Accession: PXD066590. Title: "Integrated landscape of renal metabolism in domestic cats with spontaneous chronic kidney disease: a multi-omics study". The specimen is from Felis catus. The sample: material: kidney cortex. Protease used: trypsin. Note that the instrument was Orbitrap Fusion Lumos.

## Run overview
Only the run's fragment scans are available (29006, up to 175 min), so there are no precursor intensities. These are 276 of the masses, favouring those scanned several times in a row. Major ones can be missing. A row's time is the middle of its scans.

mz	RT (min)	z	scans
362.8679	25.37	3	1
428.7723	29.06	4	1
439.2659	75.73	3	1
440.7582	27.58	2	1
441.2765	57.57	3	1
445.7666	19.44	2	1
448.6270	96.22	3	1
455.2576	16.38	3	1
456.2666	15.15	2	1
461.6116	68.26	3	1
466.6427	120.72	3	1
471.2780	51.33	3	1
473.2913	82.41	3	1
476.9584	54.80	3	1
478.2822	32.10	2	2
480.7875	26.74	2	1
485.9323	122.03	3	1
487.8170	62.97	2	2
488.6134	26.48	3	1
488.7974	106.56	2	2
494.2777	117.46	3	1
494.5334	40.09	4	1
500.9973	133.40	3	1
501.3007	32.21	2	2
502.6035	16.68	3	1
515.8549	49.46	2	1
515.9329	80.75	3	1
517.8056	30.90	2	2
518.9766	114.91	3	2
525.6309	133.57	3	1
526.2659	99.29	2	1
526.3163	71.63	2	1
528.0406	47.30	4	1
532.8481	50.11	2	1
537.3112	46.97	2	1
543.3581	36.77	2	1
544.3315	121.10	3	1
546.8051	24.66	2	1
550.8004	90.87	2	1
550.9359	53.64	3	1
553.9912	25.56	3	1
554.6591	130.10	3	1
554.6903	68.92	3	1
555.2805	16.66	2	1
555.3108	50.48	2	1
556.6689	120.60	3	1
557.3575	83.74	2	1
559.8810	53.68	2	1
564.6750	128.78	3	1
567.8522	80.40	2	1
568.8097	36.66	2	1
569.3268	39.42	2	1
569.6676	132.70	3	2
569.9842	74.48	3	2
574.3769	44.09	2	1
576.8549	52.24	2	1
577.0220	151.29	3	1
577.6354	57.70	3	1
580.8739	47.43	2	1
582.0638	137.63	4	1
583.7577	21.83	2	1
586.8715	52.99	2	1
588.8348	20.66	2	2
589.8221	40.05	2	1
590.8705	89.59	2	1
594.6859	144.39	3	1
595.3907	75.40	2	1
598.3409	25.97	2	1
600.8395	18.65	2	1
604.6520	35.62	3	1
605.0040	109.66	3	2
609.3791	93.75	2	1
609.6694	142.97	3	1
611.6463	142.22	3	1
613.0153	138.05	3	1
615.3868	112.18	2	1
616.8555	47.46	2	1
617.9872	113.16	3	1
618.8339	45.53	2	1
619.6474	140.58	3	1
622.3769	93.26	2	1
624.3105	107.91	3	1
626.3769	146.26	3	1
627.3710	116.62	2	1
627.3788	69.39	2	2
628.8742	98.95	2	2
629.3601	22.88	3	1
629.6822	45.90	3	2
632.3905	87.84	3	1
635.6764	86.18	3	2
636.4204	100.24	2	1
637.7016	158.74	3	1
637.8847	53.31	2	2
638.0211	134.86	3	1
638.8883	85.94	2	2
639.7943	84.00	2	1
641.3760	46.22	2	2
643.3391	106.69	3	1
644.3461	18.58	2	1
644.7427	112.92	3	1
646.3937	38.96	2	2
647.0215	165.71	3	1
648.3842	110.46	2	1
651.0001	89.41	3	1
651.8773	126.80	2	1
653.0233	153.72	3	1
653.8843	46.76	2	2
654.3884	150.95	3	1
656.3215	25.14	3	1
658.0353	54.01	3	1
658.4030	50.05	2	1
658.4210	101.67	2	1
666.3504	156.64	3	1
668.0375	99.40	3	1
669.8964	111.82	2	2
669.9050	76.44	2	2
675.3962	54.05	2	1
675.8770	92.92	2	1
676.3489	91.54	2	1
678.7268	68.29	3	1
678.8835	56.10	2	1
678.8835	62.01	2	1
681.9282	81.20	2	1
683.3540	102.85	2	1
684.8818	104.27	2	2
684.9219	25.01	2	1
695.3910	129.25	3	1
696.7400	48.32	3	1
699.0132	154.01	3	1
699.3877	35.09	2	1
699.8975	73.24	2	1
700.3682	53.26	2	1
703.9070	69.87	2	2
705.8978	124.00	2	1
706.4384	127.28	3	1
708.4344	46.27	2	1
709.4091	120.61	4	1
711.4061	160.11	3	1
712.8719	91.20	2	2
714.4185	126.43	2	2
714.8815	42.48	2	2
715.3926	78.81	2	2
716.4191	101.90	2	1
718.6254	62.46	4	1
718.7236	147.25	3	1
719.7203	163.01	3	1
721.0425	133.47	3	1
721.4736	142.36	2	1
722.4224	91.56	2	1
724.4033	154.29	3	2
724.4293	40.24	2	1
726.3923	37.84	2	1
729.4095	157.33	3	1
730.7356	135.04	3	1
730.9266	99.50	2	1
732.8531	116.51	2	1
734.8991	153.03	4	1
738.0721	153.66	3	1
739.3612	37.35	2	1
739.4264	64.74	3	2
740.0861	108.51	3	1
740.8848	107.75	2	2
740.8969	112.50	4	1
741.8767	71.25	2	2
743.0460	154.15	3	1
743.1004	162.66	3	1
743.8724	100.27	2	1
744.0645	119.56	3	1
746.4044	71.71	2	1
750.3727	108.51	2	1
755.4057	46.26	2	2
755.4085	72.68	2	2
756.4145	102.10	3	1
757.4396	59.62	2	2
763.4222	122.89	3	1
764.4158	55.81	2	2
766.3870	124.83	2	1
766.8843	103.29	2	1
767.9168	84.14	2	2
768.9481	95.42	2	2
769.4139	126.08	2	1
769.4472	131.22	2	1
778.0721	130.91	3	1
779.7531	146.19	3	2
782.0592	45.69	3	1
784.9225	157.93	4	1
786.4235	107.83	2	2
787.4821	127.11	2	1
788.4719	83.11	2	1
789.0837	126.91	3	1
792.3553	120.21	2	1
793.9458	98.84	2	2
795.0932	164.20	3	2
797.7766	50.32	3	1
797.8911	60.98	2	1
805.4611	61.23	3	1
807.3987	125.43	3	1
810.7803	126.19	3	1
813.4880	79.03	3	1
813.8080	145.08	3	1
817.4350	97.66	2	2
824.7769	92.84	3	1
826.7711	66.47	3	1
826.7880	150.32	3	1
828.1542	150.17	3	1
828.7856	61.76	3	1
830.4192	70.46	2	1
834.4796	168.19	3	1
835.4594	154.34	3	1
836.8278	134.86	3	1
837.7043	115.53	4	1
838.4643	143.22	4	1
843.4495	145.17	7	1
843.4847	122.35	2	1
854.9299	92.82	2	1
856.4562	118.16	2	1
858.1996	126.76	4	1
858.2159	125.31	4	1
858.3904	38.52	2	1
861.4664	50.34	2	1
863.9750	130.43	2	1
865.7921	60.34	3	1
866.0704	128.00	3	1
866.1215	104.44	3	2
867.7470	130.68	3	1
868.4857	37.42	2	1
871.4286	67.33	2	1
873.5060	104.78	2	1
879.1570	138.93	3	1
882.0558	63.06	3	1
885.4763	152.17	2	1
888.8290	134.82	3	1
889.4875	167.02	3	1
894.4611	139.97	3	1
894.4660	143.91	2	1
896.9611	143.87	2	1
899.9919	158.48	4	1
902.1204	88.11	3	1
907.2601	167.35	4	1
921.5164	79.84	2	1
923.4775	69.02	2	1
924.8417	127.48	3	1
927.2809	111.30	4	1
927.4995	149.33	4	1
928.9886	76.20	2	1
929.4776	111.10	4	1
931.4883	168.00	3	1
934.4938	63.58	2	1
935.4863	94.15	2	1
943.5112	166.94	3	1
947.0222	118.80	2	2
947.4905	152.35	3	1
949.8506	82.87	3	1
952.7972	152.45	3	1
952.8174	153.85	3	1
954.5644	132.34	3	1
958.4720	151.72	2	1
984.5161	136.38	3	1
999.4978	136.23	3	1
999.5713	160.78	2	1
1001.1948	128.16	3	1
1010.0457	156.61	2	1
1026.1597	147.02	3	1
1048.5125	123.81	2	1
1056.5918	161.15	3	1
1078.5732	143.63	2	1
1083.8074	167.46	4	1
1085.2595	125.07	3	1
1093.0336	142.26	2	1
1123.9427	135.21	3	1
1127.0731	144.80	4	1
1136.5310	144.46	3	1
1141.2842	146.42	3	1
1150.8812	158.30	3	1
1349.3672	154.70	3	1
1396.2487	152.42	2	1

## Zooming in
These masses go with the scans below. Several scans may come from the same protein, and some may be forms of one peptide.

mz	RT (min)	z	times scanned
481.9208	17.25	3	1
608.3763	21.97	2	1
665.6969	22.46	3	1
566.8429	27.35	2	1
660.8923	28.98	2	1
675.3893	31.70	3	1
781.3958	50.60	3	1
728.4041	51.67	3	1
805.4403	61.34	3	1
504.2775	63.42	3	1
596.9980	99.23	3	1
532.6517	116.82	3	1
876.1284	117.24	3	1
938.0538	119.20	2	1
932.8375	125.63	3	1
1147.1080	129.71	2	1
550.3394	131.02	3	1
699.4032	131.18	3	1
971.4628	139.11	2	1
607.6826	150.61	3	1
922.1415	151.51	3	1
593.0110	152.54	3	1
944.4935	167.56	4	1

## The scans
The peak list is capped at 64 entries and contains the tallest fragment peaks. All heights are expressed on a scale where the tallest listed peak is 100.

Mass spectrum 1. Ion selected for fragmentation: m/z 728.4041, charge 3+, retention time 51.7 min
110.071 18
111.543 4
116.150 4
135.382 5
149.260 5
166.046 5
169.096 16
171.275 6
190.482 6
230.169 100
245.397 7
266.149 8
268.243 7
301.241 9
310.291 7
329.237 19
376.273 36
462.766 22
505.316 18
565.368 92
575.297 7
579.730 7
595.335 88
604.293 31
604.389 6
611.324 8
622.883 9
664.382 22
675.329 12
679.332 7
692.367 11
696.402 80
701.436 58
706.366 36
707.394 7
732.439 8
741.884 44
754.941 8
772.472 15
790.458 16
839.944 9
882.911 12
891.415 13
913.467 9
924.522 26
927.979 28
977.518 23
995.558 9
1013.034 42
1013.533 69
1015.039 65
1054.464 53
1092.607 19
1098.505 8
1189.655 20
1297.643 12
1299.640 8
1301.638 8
Leading candidate: (+229.16)-VC(+57.02)DATYDK(+229.16)APVEK(+229.16), 0.99
Fragment matches:
230.169  tag ion
301.241  a1
329.237  b1
376.273  y1
505.316  y2
565.368  y6^2
604.293  b3
604.389  y3
622.883  y7^2
675.329  b4
701.436  y4
706.366  b8^2
707.394  internal YDK(+229.16)A
741.884  b9^2
754.941  y9^2
772.472  y5
790.458  y10^2
839.944  b11^2
927.979  y12^2
1054.464  b7

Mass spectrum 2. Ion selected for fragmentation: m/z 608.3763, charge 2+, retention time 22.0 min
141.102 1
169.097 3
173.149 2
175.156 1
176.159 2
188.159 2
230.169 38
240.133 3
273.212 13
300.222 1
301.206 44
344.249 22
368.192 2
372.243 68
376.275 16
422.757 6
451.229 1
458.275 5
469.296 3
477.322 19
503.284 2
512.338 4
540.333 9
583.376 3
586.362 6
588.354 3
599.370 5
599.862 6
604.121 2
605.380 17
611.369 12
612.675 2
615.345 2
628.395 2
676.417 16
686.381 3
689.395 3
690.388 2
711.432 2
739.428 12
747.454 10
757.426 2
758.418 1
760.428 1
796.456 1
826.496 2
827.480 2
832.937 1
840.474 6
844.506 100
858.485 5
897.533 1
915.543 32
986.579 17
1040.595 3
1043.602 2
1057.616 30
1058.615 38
Leading candidate: (+229.16)-AAPAAQTK(+229.16), 0.99
Fragment matches:
141.102  internal AP-28
169.097  internal AP
230.169  tag ion
240.133  internal APA
273.212  a1
301.206  b1
344.249  a2
368.192  internal PAAQ
372.243  b2
376.275  y1
422.757  y6^2
458.275  y7^2
469.296  b3
477.322  y2
512.338  a4
540.333  b4
583.376  a5
588.354  y3-17
599.370  prec-18^2
599.862  prec-17^2
605.380  y3
611.369  b5
676.417  y4
711.432  a6
739.428  b6
747.454  y5
826.496  y6-18
827.480  y6-17
840.474  b7
844.506  y6
897.533  y7-18
915.543  y7

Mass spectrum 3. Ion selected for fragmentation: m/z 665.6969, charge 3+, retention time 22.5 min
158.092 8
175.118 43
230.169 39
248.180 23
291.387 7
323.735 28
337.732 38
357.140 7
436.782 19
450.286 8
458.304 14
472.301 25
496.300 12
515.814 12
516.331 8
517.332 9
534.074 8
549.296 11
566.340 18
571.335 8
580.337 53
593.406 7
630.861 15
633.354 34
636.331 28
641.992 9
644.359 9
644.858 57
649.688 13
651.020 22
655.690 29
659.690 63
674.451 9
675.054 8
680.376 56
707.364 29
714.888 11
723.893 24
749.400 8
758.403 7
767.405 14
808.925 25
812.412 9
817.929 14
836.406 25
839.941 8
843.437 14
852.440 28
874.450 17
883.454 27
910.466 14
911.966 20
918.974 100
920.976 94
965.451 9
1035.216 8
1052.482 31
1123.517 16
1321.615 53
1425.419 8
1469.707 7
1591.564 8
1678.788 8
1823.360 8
Leading candidate: (+229.16)-SK(+229.16)PTASEEASSTSVR, 0.99
Fragment matches:
158.092  y1-17
175.118  y1
230.169  tag ion
337.732  b2^2
436.782  b4^2
472.301  b5^2
515.814  b6^2
549.296  y5
571.335  b7-18^2
580.337  b7^2
636.331  y6
644.858  b8^2
659.690  prec-18^3
674.451  b2
680.376  b9^2
707.364  y7
714.888  b10-18^2
723.893  b10^2
758.403  b11-18^2
767.405  b11^2
808.925  b12-18^2
817.929  b12^2
836.406  y8
839.941  y14^2
852.440  b13-18^2
965.451  y9
1052.482  y10
1123.517  y11
1321.615  y13

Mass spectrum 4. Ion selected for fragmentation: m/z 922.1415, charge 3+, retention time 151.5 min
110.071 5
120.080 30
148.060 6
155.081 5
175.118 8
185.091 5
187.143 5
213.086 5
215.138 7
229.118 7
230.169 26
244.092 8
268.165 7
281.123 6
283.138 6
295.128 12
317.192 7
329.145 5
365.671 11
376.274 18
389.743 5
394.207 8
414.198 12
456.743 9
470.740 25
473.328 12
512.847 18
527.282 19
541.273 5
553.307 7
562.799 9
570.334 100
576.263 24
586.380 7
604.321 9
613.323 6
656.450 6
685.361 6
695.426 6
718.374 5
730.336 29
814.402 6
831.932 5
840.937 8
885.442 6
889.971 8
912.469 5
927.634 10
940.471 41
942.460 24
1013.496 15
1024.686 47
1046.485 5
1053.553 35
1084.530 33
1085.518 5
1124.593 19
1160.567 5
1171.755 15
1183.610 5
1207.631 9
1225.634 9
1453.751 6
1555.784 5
Leading candidate: (+229.16)-EGC(+57.02)PGPLLATLDQVAAGAEDPGVAAR, 0.99
Fragment matches:
155.081  internal PG
175.118  y1
185.091  internal DP-28
187.143  internal TL-28
213.086  internal DP
215.138  internal TL
229.118  internal LD
230.169  tag ion
244.092  internal DQ
268.165  internal GPL
317.192  y3
329.145  internal AGAE
414.198  internal DQVA
553.307  y6-17
570.334  y6
576.263  b3
685.361  y7
730.336  b5
814.402  y8
885.442  y9
940.471  b7
942.460  y10
1013.496  y11
1053.553  b8
1084.530  y12
1124.593  b9
1183.610  y13
1207.631  b10-18
1225.634  b10
1453.751  b12

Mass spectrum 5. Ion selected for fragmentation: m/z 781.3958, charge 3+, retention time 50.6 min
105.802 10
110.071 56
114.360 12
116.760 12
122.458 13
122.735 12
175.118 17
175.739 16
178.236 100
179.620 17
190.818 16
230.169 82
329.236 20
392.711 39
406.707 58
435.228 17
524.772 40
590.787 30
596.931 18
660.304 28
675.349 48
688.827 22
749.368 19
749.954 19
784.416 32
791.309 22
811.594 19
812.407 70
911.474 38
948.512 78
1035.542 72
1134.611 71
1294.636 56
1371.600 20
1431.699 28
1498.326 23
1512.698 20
Leading candidate: (+229.16)-VDSSGHVHC(+57.02)VSPLLYETGR, 0.99
Fragment matches:
110.071  immonium H
175.118  y1
230.169  tag ion
329.236  b1
406.707  b6^2
524.772  b8^2
675.349  b5
688.827  b11-18^2
784.416  a6
812.407  b6
911.474  b7
948.512  y8
1035.542  y9
1134.611  y10
1294.636  y11
1431.699  y12

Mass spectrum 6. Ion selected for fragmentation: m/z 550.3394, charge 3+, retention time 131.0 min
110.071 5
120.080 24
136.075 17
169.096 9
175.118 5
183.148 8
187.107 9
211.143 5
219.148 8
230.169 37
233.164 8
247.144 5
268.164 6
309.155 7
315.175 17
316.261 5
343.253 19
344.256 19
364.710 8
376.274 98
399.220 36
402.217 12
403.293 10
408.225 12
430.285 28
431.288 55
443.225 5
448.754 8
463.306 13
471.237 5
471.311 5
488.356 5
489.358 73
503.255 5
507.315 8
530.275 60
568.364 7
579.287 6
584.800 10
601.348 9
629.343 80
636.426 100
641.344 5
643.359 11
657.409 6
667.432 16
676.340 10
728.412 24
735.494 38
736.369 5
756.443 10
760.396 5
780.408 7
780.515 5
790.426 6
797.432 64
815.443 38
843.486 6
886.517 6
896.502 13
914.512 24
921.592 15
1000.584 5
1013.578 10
Leading candidate: (+229.16)-GDQVVSVVFIK(+229.16), 0.99
Fragment matches:
120.080  immonium F
169.096  internal VS-18
187.107  internal VS
219.148  internal VF-28
230.169  tag ion
247.144  internal VF
376.274  y1
402.217  b2
489.358  y2
530.275  b3
601.348  a4
629.343  b4
636.426  y3
728.412  b5
735.494  y4
797.432  b6-18
815.443  b6
886.517  a7
896.502  b7-18
914.512  b7
921.592  y6
1013.578  b8

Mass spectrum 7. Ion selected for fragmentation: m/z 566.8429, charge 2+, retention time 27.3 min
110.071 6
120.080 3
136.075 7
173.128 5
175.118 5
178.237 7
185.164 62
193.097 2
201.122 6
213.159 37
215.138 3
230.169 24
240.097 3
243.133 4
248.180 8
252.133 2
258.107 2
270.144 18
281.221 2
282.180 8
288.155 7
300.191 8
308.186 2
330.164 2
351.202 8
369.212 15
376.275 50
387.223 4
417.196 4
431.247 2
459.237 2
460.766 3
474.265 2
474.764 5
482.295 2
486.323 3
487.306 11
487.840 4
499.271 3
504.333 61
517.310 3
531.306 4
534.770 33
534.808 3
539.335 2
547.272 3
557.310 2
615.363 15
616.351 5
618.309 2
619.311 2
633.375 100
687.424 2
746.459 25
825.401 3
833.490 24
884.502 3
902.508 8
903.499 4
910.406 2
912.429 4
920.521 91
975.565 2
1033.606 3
Leading candidate: VISSIEQK(+229.16), 0.98
Fragment matches:
173.128  internal IS-28
185.164  a2
201.122  internal IS
213.159  b2
215.138  internal IE-28
230.169  tag ion
240.097  internal EQ-18
243.133  internal IE
258.107  internal EQ
270.144  internal ISS-18
282.180  b3-18
288.155  internal ISS
300.191  b3
330.164  internal SIE
369.212  b4-18
376.275  y1
387.223  b4
417.196  internal SSIE
460.766  y6^2
482.295  b5-18
486.323  y2-18
487.306  y2-17
504.333  y2
517.310  y7^2
615.363  y3-18
616.351  y3-17
633.375  y3
746.459  y4
833.490  y5
902.508  y6-18
903.499  y6-17
920.521  y6
1033.606  y7

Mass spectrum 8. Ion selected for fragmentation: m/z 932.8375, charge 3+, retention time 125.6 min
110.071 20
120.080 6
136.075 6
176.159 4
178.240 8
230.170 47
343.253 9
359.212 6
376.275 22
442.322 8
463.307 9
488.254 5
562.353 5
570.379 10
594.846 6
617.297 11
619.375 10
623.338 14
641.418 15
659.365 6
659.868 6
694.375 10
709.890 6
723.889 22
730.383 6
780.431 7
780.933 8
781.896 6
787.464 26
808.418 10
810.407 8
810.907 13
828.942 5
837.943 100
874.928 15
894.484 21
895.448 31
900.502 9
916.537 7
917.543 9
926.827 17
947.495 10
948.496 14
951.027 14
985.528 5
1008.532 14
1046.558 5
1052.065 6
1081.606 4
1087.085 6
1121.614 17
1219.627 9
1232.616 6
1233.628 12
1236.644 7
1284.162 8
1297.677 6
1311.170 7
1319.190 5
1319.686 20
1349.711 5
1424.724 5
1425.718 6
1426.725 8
Leading candidate: (+229.16)-EEEITK(+229.16)EEIDIISNAC(+57.02)SK(+229.16) isolated at M+1, 0.99
Fragment matches:
230.170  tag ion
359.212  b1
376.275  y1
463.307  y2
488.254  b2
594.846  b6^2
617.297  b3
623.338  y3
659.365  b7^2
659.868  b7^2 iso1
694.375  y4
723.889  b8^2
730.383  b4
780.431  b9^2
780.933  b9^2 iso1
808.418  y5
828.942  b10-18^2
837.943  b10^2
894.484  b11^2
895.448  y6
926.827  prec-17^3
951.027  b12^2
1008.532  y7
1087.085  b15^2
1121.614  y8
1219.627  y9-17
1236.644  y9

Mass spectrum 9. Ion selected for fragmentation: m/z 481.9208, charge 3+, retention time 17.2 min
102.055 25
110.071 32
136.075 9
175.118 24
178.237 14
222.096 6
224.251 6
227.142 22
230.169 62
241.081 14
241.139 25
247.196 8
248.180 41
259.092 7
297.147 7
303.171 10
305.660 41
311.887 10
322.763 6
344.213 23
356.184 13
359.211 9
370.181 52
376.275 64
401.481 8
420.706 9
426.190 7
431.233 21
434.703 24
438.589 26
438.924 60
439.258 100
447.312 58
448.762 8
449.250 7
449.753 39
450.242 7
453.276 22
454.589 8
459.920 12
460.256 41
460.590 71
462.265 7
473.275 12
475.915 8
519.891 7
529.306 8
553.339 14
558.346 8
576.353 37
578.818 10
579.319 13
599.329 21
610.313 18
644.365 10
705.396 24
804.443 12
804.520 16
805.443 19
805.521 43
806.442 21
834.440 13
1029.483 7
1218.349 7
Leading candidate: (+229.16)-NHEEEEAK(+229.16), 0.99
Fragment matches:
102.055  immonium E
110.071  immonium H
230.169  tag ion
241.139  b2^2
297.147  b3-17^2
305.660  b3^2
344.213  b1
370.181  b4^2
376.275  y1
426.190  b5-17^2
434.703  b5^2
447.312  y2
453.276  a2
475.915  prec-18^3
558.346  y3-18
576.353  y3
610.313  b3
705.396  y4
834.440  y5

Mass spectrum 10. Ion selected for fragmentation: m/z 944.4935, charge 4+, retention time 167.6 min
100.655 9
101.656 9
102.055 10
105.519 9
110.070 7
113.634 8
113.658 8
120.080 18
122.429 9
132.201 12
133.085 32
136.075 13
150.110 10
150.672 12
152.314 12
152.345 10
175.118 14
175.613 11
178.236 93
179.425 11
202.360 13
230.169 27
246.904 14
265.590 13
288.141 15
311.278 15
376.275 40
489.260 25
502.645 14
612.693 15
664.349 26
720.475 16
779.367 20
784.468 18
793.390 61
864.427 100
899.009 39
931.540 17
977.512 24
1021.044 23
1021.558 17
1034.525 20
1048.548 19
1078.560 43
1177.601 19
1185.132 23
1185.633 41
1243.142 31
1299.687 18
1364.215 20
Leading candidate: (+229.16)-TAFDEAIAELDTLN(+0.98)EDSYK(+229.16)DSTLIMQLLR, 0.55; or (+229.16)-TAFDEAIAELDTLNEDSYK(+229.16)DSTLIMQLLR isolated at M+1, 0.30
A deamidated peptide is hard to tell from a heavier isotope of the unmodified one.
Fragment matches under the best match:
102.055  immonium E
120.080  immonium F
136.075  immonium Y
175.118  y1
230.169  tag ion
664.349  b4
793.390  b5
864.427  b6
899.009  y13^2
977.512  b7
1021.044  y15^2
1048.548  b8
1078.560  y16^2
1177.601  b9
1185.633  y18^2
1243.142  y19^2
1299.687  y20^2
1364.215  y21^2

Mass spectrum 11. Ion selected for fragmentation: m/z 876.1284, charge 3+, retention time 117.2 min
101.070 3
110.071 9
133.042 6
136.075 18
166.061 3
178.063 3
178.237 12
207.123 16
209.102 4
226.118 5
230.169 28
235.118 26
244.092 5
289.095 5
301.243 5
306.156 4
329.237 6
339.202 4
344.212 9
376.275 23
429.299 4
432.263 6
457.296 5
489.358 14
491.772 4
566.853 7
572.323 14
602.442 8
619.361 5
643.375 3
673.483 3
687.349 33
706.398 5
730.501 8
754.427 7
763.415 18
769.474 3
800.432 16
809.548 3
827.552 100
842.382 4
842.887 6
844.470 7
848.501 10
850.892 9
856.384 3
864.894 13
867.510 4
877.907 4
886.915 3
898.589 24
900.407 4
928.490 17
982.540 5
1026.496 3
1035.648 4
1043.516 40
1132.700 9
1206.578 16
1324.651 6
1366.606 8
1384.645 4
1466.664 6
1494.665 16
Leading candidate: (+229.16)-NLDDLQDYC(+57.02)QPHAPGALLK(+229.16), 0.99
Fragment matches:
101.070  immonium Q
110.071  immonium H
133.042  immonium C(cam)
136.075  immonium Y
207.123  internal PH-28
209.102  internal HA
226.118  internal QP
230.169  tag ion
235.118  internal PH
244.092  internal QD
289.095  internal C(+57.02)Q
306.156  internal PHA
339.202  internal PGAL
344.212  b1
376.275  y1
429.299  a2
457.296  b2
489.358  y2
566.853  y9^2
572.323  b3
602.442  y3
673.483  y4
687.349  b4
730.501  y5
800.432  b5
827.552  y6
856.384  b12-17^2
864.894  b12^2
898.589  y7
900.407  b13^2
928.490  b6
1026.496  b7-17
1035.648  y8
1043.516  b7
1132.700  y9
1206.578  b8
1366.606  b9
1466.664  a10
1494.665  b10

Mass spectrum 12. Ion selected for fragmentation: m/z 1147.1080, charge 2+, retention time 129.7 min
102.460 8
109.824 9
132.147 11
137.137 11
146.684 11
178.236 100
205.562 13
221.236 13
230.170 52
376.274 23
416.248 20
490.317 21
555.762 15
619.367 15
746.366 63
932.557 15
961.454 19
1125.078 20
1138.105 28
Leading candidate: (+229.16)-WNTDNTLGTEISLENK(+229.16), 0.90
Fragment matches:
230.170  tag ion
376.274  y1
416.248  b1
490.317  y2
746.366  b4
932.557  y6
961.454  b6
1138.105  prec-18^2

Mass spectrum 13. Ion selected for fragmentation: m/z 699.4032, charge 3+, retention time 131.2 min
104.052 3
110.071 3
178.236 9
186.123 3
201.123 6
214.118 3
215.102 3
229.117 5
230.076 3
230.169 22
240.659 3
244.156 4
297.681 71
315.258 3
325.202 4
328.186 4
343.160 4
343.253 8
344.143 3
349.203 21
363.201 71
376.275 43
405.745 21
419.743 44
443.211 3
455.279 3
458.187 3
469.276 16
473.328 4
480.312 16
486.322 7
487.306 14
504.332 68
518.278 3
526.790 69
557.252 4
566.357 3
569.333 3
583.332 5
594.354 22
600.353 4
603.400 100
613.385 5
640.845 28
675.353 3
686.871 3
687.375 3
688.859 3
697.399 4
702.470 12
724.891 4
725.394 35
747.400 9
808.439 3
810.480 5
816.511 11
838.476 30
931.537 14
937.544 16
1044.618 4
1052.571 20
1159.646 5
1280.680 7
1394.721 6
Leading candidate: (+229.16)-LHNMIVDLDNVVQK(+229.16), 0.99
Fragment matches:
104.052  immonium M
110.071  immonium H
186.123  internal NV-28
201.123  internal DL-28
214.118  internal NV
215.102  internal VD
229.117  internal DL
230.076  internal DN
230.169  tag ion
240.659  b2^2
244.156  y2-17^2
297.681  b3^2
315.258  a1
328.186  internal IVD
343.160  internal LDN
343.253  b1
344.143  internal DLD
363.201  b4^2
376.275  y1
419.743  b5^2
443.211  internal VDLD
458.187  internal DLDN
469.276  b6^2
480.312  b2
486.322  y2-18
487.306  y2-17
504.332  y2
518.278  b7-17^2
526.790  b7^2
566.357  a3
583.332  b8^2
594.354  b3
603.400  y3
640.845  b9^2
688.859  b10-18^2
697.399  a4
702.470  y4
725.394  b4
747.400  b11^2
810.480  a5
816.511  y5
838.476  b5
931.537  y6
937.544  b6
1044.618  y7
1052.571  b7
1159.646  y8
1280.680  b9
1394.721  b10

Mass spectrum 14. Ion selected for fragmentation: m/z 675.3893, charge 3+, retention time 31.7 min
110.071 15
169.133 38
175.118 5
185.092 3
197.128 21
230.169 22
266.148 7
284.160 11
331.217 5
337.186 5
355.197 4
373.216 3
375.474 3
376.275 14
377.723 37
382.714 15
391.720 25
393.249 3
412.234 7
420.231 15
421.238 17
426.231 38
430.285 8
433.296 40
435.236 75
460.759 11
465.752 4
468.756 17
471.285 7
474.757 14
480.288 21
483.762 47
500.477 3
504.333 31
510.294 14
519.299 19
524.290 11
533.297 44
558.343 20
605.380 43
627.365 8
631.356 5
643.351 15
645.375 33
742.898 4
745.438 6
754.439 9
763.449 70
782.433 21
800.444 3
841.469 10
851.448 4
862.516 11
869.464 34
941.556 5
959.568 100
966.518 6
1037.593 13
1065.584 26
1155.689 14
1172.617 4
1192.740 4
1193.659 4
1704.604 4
Leading candidate: (+229.16)-TVQSHSPVPVSATAGK(+229.16), 0.99
Fragment matches:
110.071  immonium H
169.133  internal PV-28
185.092  internal SP
197.128  internal PV
230.169  tag ion
266.148  internal SPV-18
284.160  internal SPV
331.217  b1
355.197  internal PVSA
376.275  y1
382.714  b5-18^2
391.720  b5^2
393.249  internal PVPV
426.231  b6-18^2
430.285  b2
433.296  y2
435.236  b6^2
471.285  y8-18^2
474.757  b7-18^2
480.288  y8^2
483.762  b7^2
504.333  y3
524.290  b8-18^2
533.297  b8^2
558.343  b3
605.380  y4
627.365  b4-18
631.356  b10^2
645.375  b4
745.438  y6-18
754.439  a5
763.449  y6
782.433  b5
841.469  a6
851.448  b6-18
862.516  y7
869.464  b6
941.556  y8-18
959.568  y8
966.518  b7
1037.593  a8
1065.584  b8
1155.689  y10

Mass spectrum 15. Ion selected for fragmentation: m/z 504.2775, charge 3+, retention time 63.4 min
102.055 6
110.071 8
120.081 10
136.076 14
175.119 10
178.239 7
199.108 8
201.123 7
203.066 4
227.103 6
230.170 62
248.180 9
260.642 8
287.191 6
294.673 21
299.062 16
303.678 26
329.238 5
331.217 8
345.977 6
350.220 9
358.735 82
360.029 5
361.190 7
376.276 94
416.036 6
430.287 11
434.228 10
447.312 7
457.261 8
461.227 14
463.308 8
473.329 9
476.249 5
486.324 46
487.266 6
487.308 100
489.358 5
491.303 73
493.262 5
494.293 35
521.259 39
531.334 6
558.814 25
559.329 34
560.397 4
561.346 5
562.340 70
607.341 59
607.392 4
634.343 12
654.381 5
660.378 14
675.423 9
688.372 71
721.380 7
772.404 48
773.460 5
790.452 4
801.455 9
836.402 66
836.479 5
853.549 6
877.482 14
Leading candidate: (+229.16)-GM(+15.99)SISDLADK(+229.16), 0.99
Fragment matches:
230.170  tag ion
287.191  b1
376.276  y1
434.228  b2
457.261  b3-64
491.303  y2
493.262  a3
521.259  b3
562.340  y3
634.343  b4
675.423  y4
721.380  b5
772.404  b6-64
790.452  y5
836.402  b6
877.482  y6

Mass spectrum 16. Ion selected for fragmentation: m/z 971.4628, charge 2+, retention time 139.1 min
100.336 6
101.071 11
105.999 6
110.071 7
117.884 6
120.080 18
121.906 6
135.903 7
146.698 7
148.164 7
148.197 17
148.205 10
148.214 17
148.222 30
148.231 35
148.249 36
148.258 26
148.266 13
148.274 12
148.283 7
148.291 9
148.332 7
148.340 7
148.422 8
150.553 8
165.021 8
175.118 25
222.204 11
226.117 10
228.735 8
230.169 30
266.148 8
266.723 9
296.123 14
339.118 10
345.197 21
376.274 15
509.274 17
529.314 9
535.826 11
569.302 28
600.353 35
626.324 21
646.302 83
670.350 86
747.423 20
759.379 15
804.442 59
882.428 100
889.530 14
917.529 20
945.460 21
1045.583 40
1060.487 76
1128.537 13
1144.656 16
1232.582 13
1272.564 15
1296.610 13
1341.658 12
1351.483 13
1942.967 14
Leading candidate: (+229.16)-DWDLWDPDTPPAER, 0.99
Fragment matches:
175.118  y1
230.169  tag ion
266.148  internal PPA
345.197  b1
569.302  y5
646.302  b3
670.350  y6
759.379  b4
882.428  y8
945.460  b5
1060.487  b6
1272.564  b8
1296.610  y11

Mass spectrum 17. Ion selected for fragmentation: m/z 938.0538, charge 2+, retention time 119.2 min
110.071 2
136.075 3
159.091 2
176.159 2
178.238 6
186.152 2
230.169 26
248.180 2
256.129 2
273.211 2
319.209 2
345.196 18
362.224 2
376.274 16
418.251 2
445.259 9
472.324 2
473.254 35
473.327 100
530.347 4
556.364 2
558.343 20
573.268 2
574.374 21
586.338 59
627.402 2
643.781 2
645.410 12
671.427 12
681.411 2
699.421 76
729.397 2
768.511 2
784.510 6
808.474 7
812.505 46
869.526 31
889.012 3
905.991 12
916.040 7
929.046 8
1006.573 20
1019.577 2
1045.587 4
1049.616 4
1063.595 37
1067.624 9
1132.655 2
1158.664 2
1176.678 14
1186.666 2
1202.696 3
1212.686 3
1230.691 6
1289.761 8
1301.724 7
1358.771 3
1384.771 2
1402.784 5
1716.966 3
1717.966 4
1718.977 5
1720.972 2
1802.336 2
Leading candidate: (+229.16)-DQLLLGPTYATPK(+229.16), 0.99
Fragment matches:
136.075  immonium Y
230.169  tag ion
256.129  internal GPT
345.196  b1
376.274  y1
445.259  a2
473.254  b2
473.327  y2
556.364  y3-18
558.343  a3
574.374  y3
586.338  b3
627.402  y4-18
645.410  y4
671.427  a4
681.411  b4-18
699.421  b4
784.510  a5
808.474  y5
812.505  b5
869.526  b6
929.046  prec-18^2
1006.573  y7
1045.587  y8-18
1049.616  b8-18
1063.595  y8
1067.624  b8
1158.664  y9-18
1176.678  y9
1202.696  a9
1212.686  b9-18
1230.691  b9
1289.761  y10
1301.724  b10
1384.771  b11-18
1402.784  b11

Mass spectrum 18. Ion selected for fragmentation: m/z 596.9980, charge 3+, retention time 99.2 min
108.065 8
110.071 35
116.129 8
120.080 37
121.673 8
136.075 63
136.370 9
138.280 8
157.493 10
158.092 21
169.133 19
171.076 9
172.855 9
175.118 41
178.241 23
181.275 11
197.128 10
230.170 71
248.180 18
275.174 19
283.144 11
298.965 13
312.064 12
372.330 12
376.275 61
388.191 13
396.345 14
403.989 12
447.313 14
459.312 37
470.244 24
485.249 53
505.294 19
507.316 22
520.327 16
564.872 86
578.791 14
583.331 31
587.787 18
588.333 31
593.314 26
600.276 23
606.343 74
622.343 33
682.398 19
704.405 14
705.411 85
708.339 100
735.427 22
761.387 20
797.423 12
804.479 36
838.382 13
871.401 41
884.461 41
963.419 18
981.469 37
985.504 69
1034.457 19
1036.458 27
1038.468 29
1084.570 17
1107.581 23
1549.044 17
Leading candidate: (+229.16)-AGFTVVTSDVLHSAR, 0.99
Fragment matches:
110.071  immonium H
120.080  immonium F
158.092  y1-17
175.118  y1
230.170  tag ion
470.244  y4
505.294  b3
583.331  y5
588.333  b4-18
606.343  b4
682.398  y6
705.411  b5
797.423  y7
804.479  b6
884.461  y8
985.504  y9
1084.570  y10
1107.581  b9

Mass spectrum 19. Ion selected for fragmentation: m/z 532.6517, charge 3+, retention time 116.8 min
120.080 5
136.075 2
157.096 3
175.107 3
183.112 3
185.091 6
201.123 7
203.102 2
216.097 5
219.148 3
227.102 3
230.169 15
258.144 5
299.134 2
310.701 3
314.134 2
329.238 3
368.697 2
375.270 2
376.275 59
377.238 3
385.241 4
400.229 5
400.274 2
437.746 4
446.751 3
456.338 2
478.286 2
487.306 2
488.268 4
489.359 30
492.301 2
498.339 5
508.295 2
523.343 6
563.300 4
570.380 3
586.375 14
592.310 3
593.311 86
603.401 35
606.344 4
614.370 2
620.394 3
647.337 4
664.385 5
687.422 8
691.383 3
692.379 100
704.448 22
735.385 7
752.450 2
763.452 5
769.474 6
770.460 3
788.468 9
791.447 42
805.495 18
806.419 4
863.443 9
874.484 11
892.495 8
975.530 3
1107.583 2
Leading candidate: (+229.16)-FTDVVTTNLK(+229.16), 0.99
Fragment matches:
120.080  immonium F
175.107  internal TT-28
183.112  internal VT-18
185.091  internal TT-18
201.123  internal VT
203.102  internal TT
216.097  internal TN
230.169  tag ion
376.275  y1
377.238  b1
478.286  b2
489.359  y2
586.375  y3-17
593.311  b3
603.401  y3
664.385  a4
687.422  y4-17
692.379  b4
704.448  y4
763.452  a5
788.468  y5-17
791.447  b5
805.495  y5
874.484  b6-18
892.495  b6
975.530  b7-18
1107.583  b8

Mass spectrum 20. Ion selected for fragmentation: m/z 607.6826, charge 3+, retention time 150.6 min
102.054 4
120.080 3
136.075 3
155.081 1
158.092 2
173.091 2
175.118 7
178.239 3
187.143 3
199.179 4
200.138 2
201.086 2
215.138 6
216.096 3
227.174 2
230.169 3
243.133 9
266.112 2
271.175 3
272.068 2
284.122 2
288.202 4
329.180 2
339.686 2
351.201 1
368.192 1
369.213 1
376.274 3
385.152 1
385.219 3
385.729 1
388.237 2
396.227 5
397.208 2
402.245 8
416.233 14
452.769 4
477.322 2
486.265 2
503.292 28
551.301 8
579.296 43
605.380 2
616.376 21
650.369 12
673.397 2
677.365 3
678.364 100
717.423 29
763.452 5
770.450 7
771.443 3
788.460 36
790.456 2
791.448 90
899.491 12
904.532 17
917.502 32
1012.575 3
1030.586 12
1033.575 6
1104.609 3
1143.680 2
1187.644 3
Leading candidate: (+229.16)-GEYVLLEATLTNLR, 0.99
Fragment matches:
102.054  immonium E
136.075  immonium Y
155.081  internal AT-18
158.092  y1-17
173.091  internal AT
175.118  y1
187.143  internal TL-28
199.179  internal LL-28
201.086  internal EA
215.138  internal TL
216.096  internal TN
227.174  internal LL
230.169  tag ion
243.133  internal LE
271.175  y2-17
288.202  y2
329.180  internal LTN
385.219  y3-17
385.729  y7-18^2
388.237  a2
402.245  y3
416.233  b2
486.265  y4-17
503.292  y4
551.301  a3
579.296  b3
616.376  y5
650.369  a4
678.364  b4
717.423  y6
763.452  a5
770.450  y7-18
788.460  y7
791.448  b5
899.491  y8-18
904.532  b6
917.502  y8
1012.575  y9-18
1030.586  y9
1033.575  b7
1104.609  b8
1187.644  b9-18

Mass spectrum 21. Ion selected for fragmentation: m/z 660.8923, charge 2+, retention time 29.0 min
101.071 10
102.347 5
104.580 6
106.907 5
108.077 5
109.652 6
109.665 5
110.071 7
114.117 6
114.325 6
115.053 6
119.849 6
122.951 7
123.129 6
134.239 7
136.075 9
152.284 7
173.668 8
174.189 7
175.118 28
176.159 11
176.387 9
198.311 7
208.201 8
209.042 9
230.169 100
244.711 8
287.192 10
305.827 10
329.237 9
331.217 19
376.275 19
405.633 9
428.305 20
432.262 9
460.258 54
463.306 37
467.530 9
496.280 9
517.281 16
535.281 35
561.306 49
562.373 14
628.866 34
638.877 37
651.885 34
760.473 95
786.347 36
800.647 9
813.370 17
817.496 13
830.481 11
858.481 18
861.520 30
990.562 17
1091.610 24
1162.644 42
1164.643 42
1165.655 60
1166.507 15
Leading candidate: (+229.16)-TETPTVSK(+229.16), 0.99
Fragment matches:
230.169  tag ion
331.217  b1
376.275  y1
432.262  a2
460.258  b2
463.306  y2
561.306  b3
562.373  y3
651.885  prec-18^2
760.473  y5
830.481  a6
858.481  b6
861.520  y6
990.562  y7

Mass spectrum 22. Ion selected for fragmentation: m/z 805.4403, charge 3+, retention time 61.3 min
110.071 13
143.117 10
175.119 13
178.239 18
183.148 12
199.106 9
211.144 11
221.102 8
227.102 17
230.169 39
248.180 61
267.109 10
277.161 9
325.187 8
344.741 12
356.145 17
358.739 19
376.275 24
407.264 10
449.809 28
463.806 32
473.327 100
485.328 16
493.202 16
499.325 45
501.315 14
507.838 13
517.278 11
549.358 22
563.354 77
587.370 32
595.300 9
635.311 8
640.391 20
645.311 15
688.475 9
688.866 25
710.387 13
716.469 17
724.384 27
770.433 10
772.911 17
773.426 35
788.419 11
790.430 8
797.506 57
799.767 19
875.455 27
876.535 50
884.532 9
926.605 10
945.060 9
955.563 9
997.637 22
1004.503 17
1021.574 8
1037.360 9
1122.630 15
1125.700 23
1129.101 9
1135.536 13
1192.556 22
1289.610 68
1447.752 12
Leading candidate: (+229.16)-K(+229.16)EPLAQPGMESGTEAAALR, 0.99
Fragment matches:
175.119  y1
230.169  tag ion
358.739  b2^2
407.264  b3^2
463.806  b4^2
499.325  b5^2
501.315  y5
563.354  b6^2
640.391  b8^2
645.311  y13^2
688.475  a2
716.469  b2
770.433  b10^2
788.419  y8
799.767  prec-17^3
875.455  y9
926.605  b4
997.637  b5
1004.503  y10
1125.700  b6
1135.536  y11
1192.556  y12
1289.610  y13

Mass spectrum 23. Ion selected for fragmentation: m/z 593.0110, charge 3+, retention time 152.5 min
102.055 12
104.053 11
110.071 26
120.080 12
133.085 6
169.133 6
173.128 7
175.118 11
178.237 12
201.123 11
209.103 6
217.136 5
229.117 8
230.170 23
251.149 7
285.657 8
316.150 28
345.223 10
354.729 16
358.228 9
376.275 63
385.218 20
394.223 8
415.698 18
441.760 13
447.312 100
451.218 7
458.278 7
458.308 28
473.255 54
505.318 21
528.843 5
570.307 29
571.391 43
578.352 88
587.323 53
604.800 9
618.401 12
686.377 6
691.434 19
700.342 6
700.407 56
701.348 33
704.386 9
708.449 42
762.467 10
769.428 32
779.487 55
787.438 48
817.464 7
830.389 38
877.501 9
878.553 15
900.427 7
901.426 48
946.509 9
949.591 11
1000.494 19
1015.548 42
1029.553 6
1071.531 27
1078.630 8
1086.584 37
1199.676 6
Leading candidate: (+229.16)-DLEISIDALMAK(+229.16), 0.99
Fragment matches:
102.055  immonium E
104.053  immonium M
173.128  internal IS-28
201.123  internal IS
229.117  internal ID
230.170  tag ion
316.150  internal SID
376.275  y1
447.312  y2
458.278  b2
578.352  y3
587.323  b3
691.434  y4
700.407  b4
762.467  y5
769.428  b5-18
787.438  b5
877.501  y6
1015.548  b7
1086.584  b8
1199.676  b9
Further peaks fit a co-eluting peptide: (+229.16)-QDPMEAVAHILGIR, charge 3, m/z 593.66; its peaks: y1 175.118, y3 345.223, y4 458.308, b2 473.255, b3 570.307, y5 571.391, b4 701.348, y6 708.449, y7 779.487, b5 830.389, y8 878.553, b6 901.426, y9 949.591, b7 1000.494, b8 1071.531, y10 1078.630

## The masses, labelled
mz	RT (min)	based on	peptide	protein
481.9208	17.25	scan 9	(+229.16)-NHEEEEAK(+229.16)	PSMA4
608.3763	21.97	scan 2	(+229.16)-AAPAAQTK(+229.16)	HADHB
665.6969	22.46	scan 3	(+229.16)-SK(+229.16)PTASEEASSTSVR	IMMT
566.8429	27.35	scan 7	VISSIEQK(+229.16)	YWHAB
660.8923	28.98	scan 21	(+229.16)-TETPTVSK(+229.16)	VAPB
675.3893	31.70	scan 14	(+229.16)-TVQSHSPVPVSATAGK(+229.16)	VAPB
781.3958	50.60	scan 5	(+229.16)-VDSSGHVHC(+57.02)VSPLLYETGR	SUSD2
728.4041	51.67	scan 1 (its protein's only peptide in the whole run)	(+229.16)-VC(+57.02)DATYDK(+229.16)APVEK(+229.16)	PTP4A2 (rests on one peptide)
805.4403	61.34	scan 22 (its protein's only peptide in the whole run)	(+229.16)-K(+229.16)EPLAQPGMESGTEAAALR	CLEC14A (rests on one peptide)
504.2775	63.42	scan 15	(+229.16)-GM(+15.99)SISDLADK(+229.16)	IMMT
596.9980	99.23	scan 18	(+229.16)-AGFTVVTSDVLHSAR	FCSK
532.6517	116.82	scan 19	(+229.16)-FTDVVTTNLK(+229.16)	VAPB
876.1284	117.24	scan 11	(+229.16)-NLDDLQDYC(+57.02)QPHAPGALLK(+229.16)	FCSK
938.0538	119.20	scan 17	(+229.16)-DQLLLGPTYATPK(+229.16)	HADHB
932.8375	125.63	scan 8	(+229.16)-EEEITK(+229.16)EEIDIISNAC(+57.02)SK(+229.16) isolated at M+1	LETM1
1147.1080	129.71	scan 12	(+229.16)-WNTDNTLGTEISLENK(+229.16)	VDAC3
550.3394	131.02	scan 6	(+229.16)-GDQVVSVVFIK(+229.16)	HSPG2
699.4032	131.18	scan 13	(+229.16)-LHNMIVDLDNVVQK(+229.16)	IMMT
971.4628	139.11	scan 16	(+229.16)-DWDLWDPDTPPAER	FCSK
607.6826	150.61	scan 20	(+229.16)-GEYVLLEATLTNLR	SUSD2
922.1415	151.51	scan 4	(+229.16)-EGC(+57.02)PGPLLATLDQVAAGAEDPGVAAR	FCSK
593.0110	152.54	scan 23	(+229.16)-DLEISIDALMAK(+229.16)	MYO6
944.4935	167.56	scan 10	(+229.16)-TAFDEAIAELDTLN(+0.98)EDSYK(+229.16)DSTLIMQLLR (uncertain)	YWHAB

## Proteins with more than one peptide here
- Scans 2 and 17: 2 peptides of Trifunctional enzyme subunit beta, mitochondrial (HADHB, A0ABI7XL76). These scans cover residues 69-76 and 384-396 of its 509 residues.
- Scans 3, 13 and 15: 3 peptides of MICOS complex subunit MIC60 (IMMT, A0ABI7VZU1). These scans cover residues 180-194, 330-343 and 385-394 of its 757 residues.
- Scans 4, 11, 16 and 18: 4 peptides of Fucose kinase (FCSK, A0ABI7WAI7). These scans cover residues 94-108, 489-502, 599-624 and 798-816 of its 1098 residues.
- Scans 5 and 20: 2 peptides of Sushi domain containing 2 (SUSD2, A0ABI7ZJR8). These scans cover residues 108-126 and 470-483 of its 823 residues.
- Scans 7 and 10: 2 peptides of 14-3-3 protein theta (YWHAB, A0ABI7VTP6). These scans cover residues 94-101 and 227-255 of its 278 residues.
- Scans 14, 19 and 21: 3 peptides of MSP domain-containing protein (VAPB, A0ABI7WI99). These scans cover residues 22-31, 148-155 and 201-216 of its 243 residues.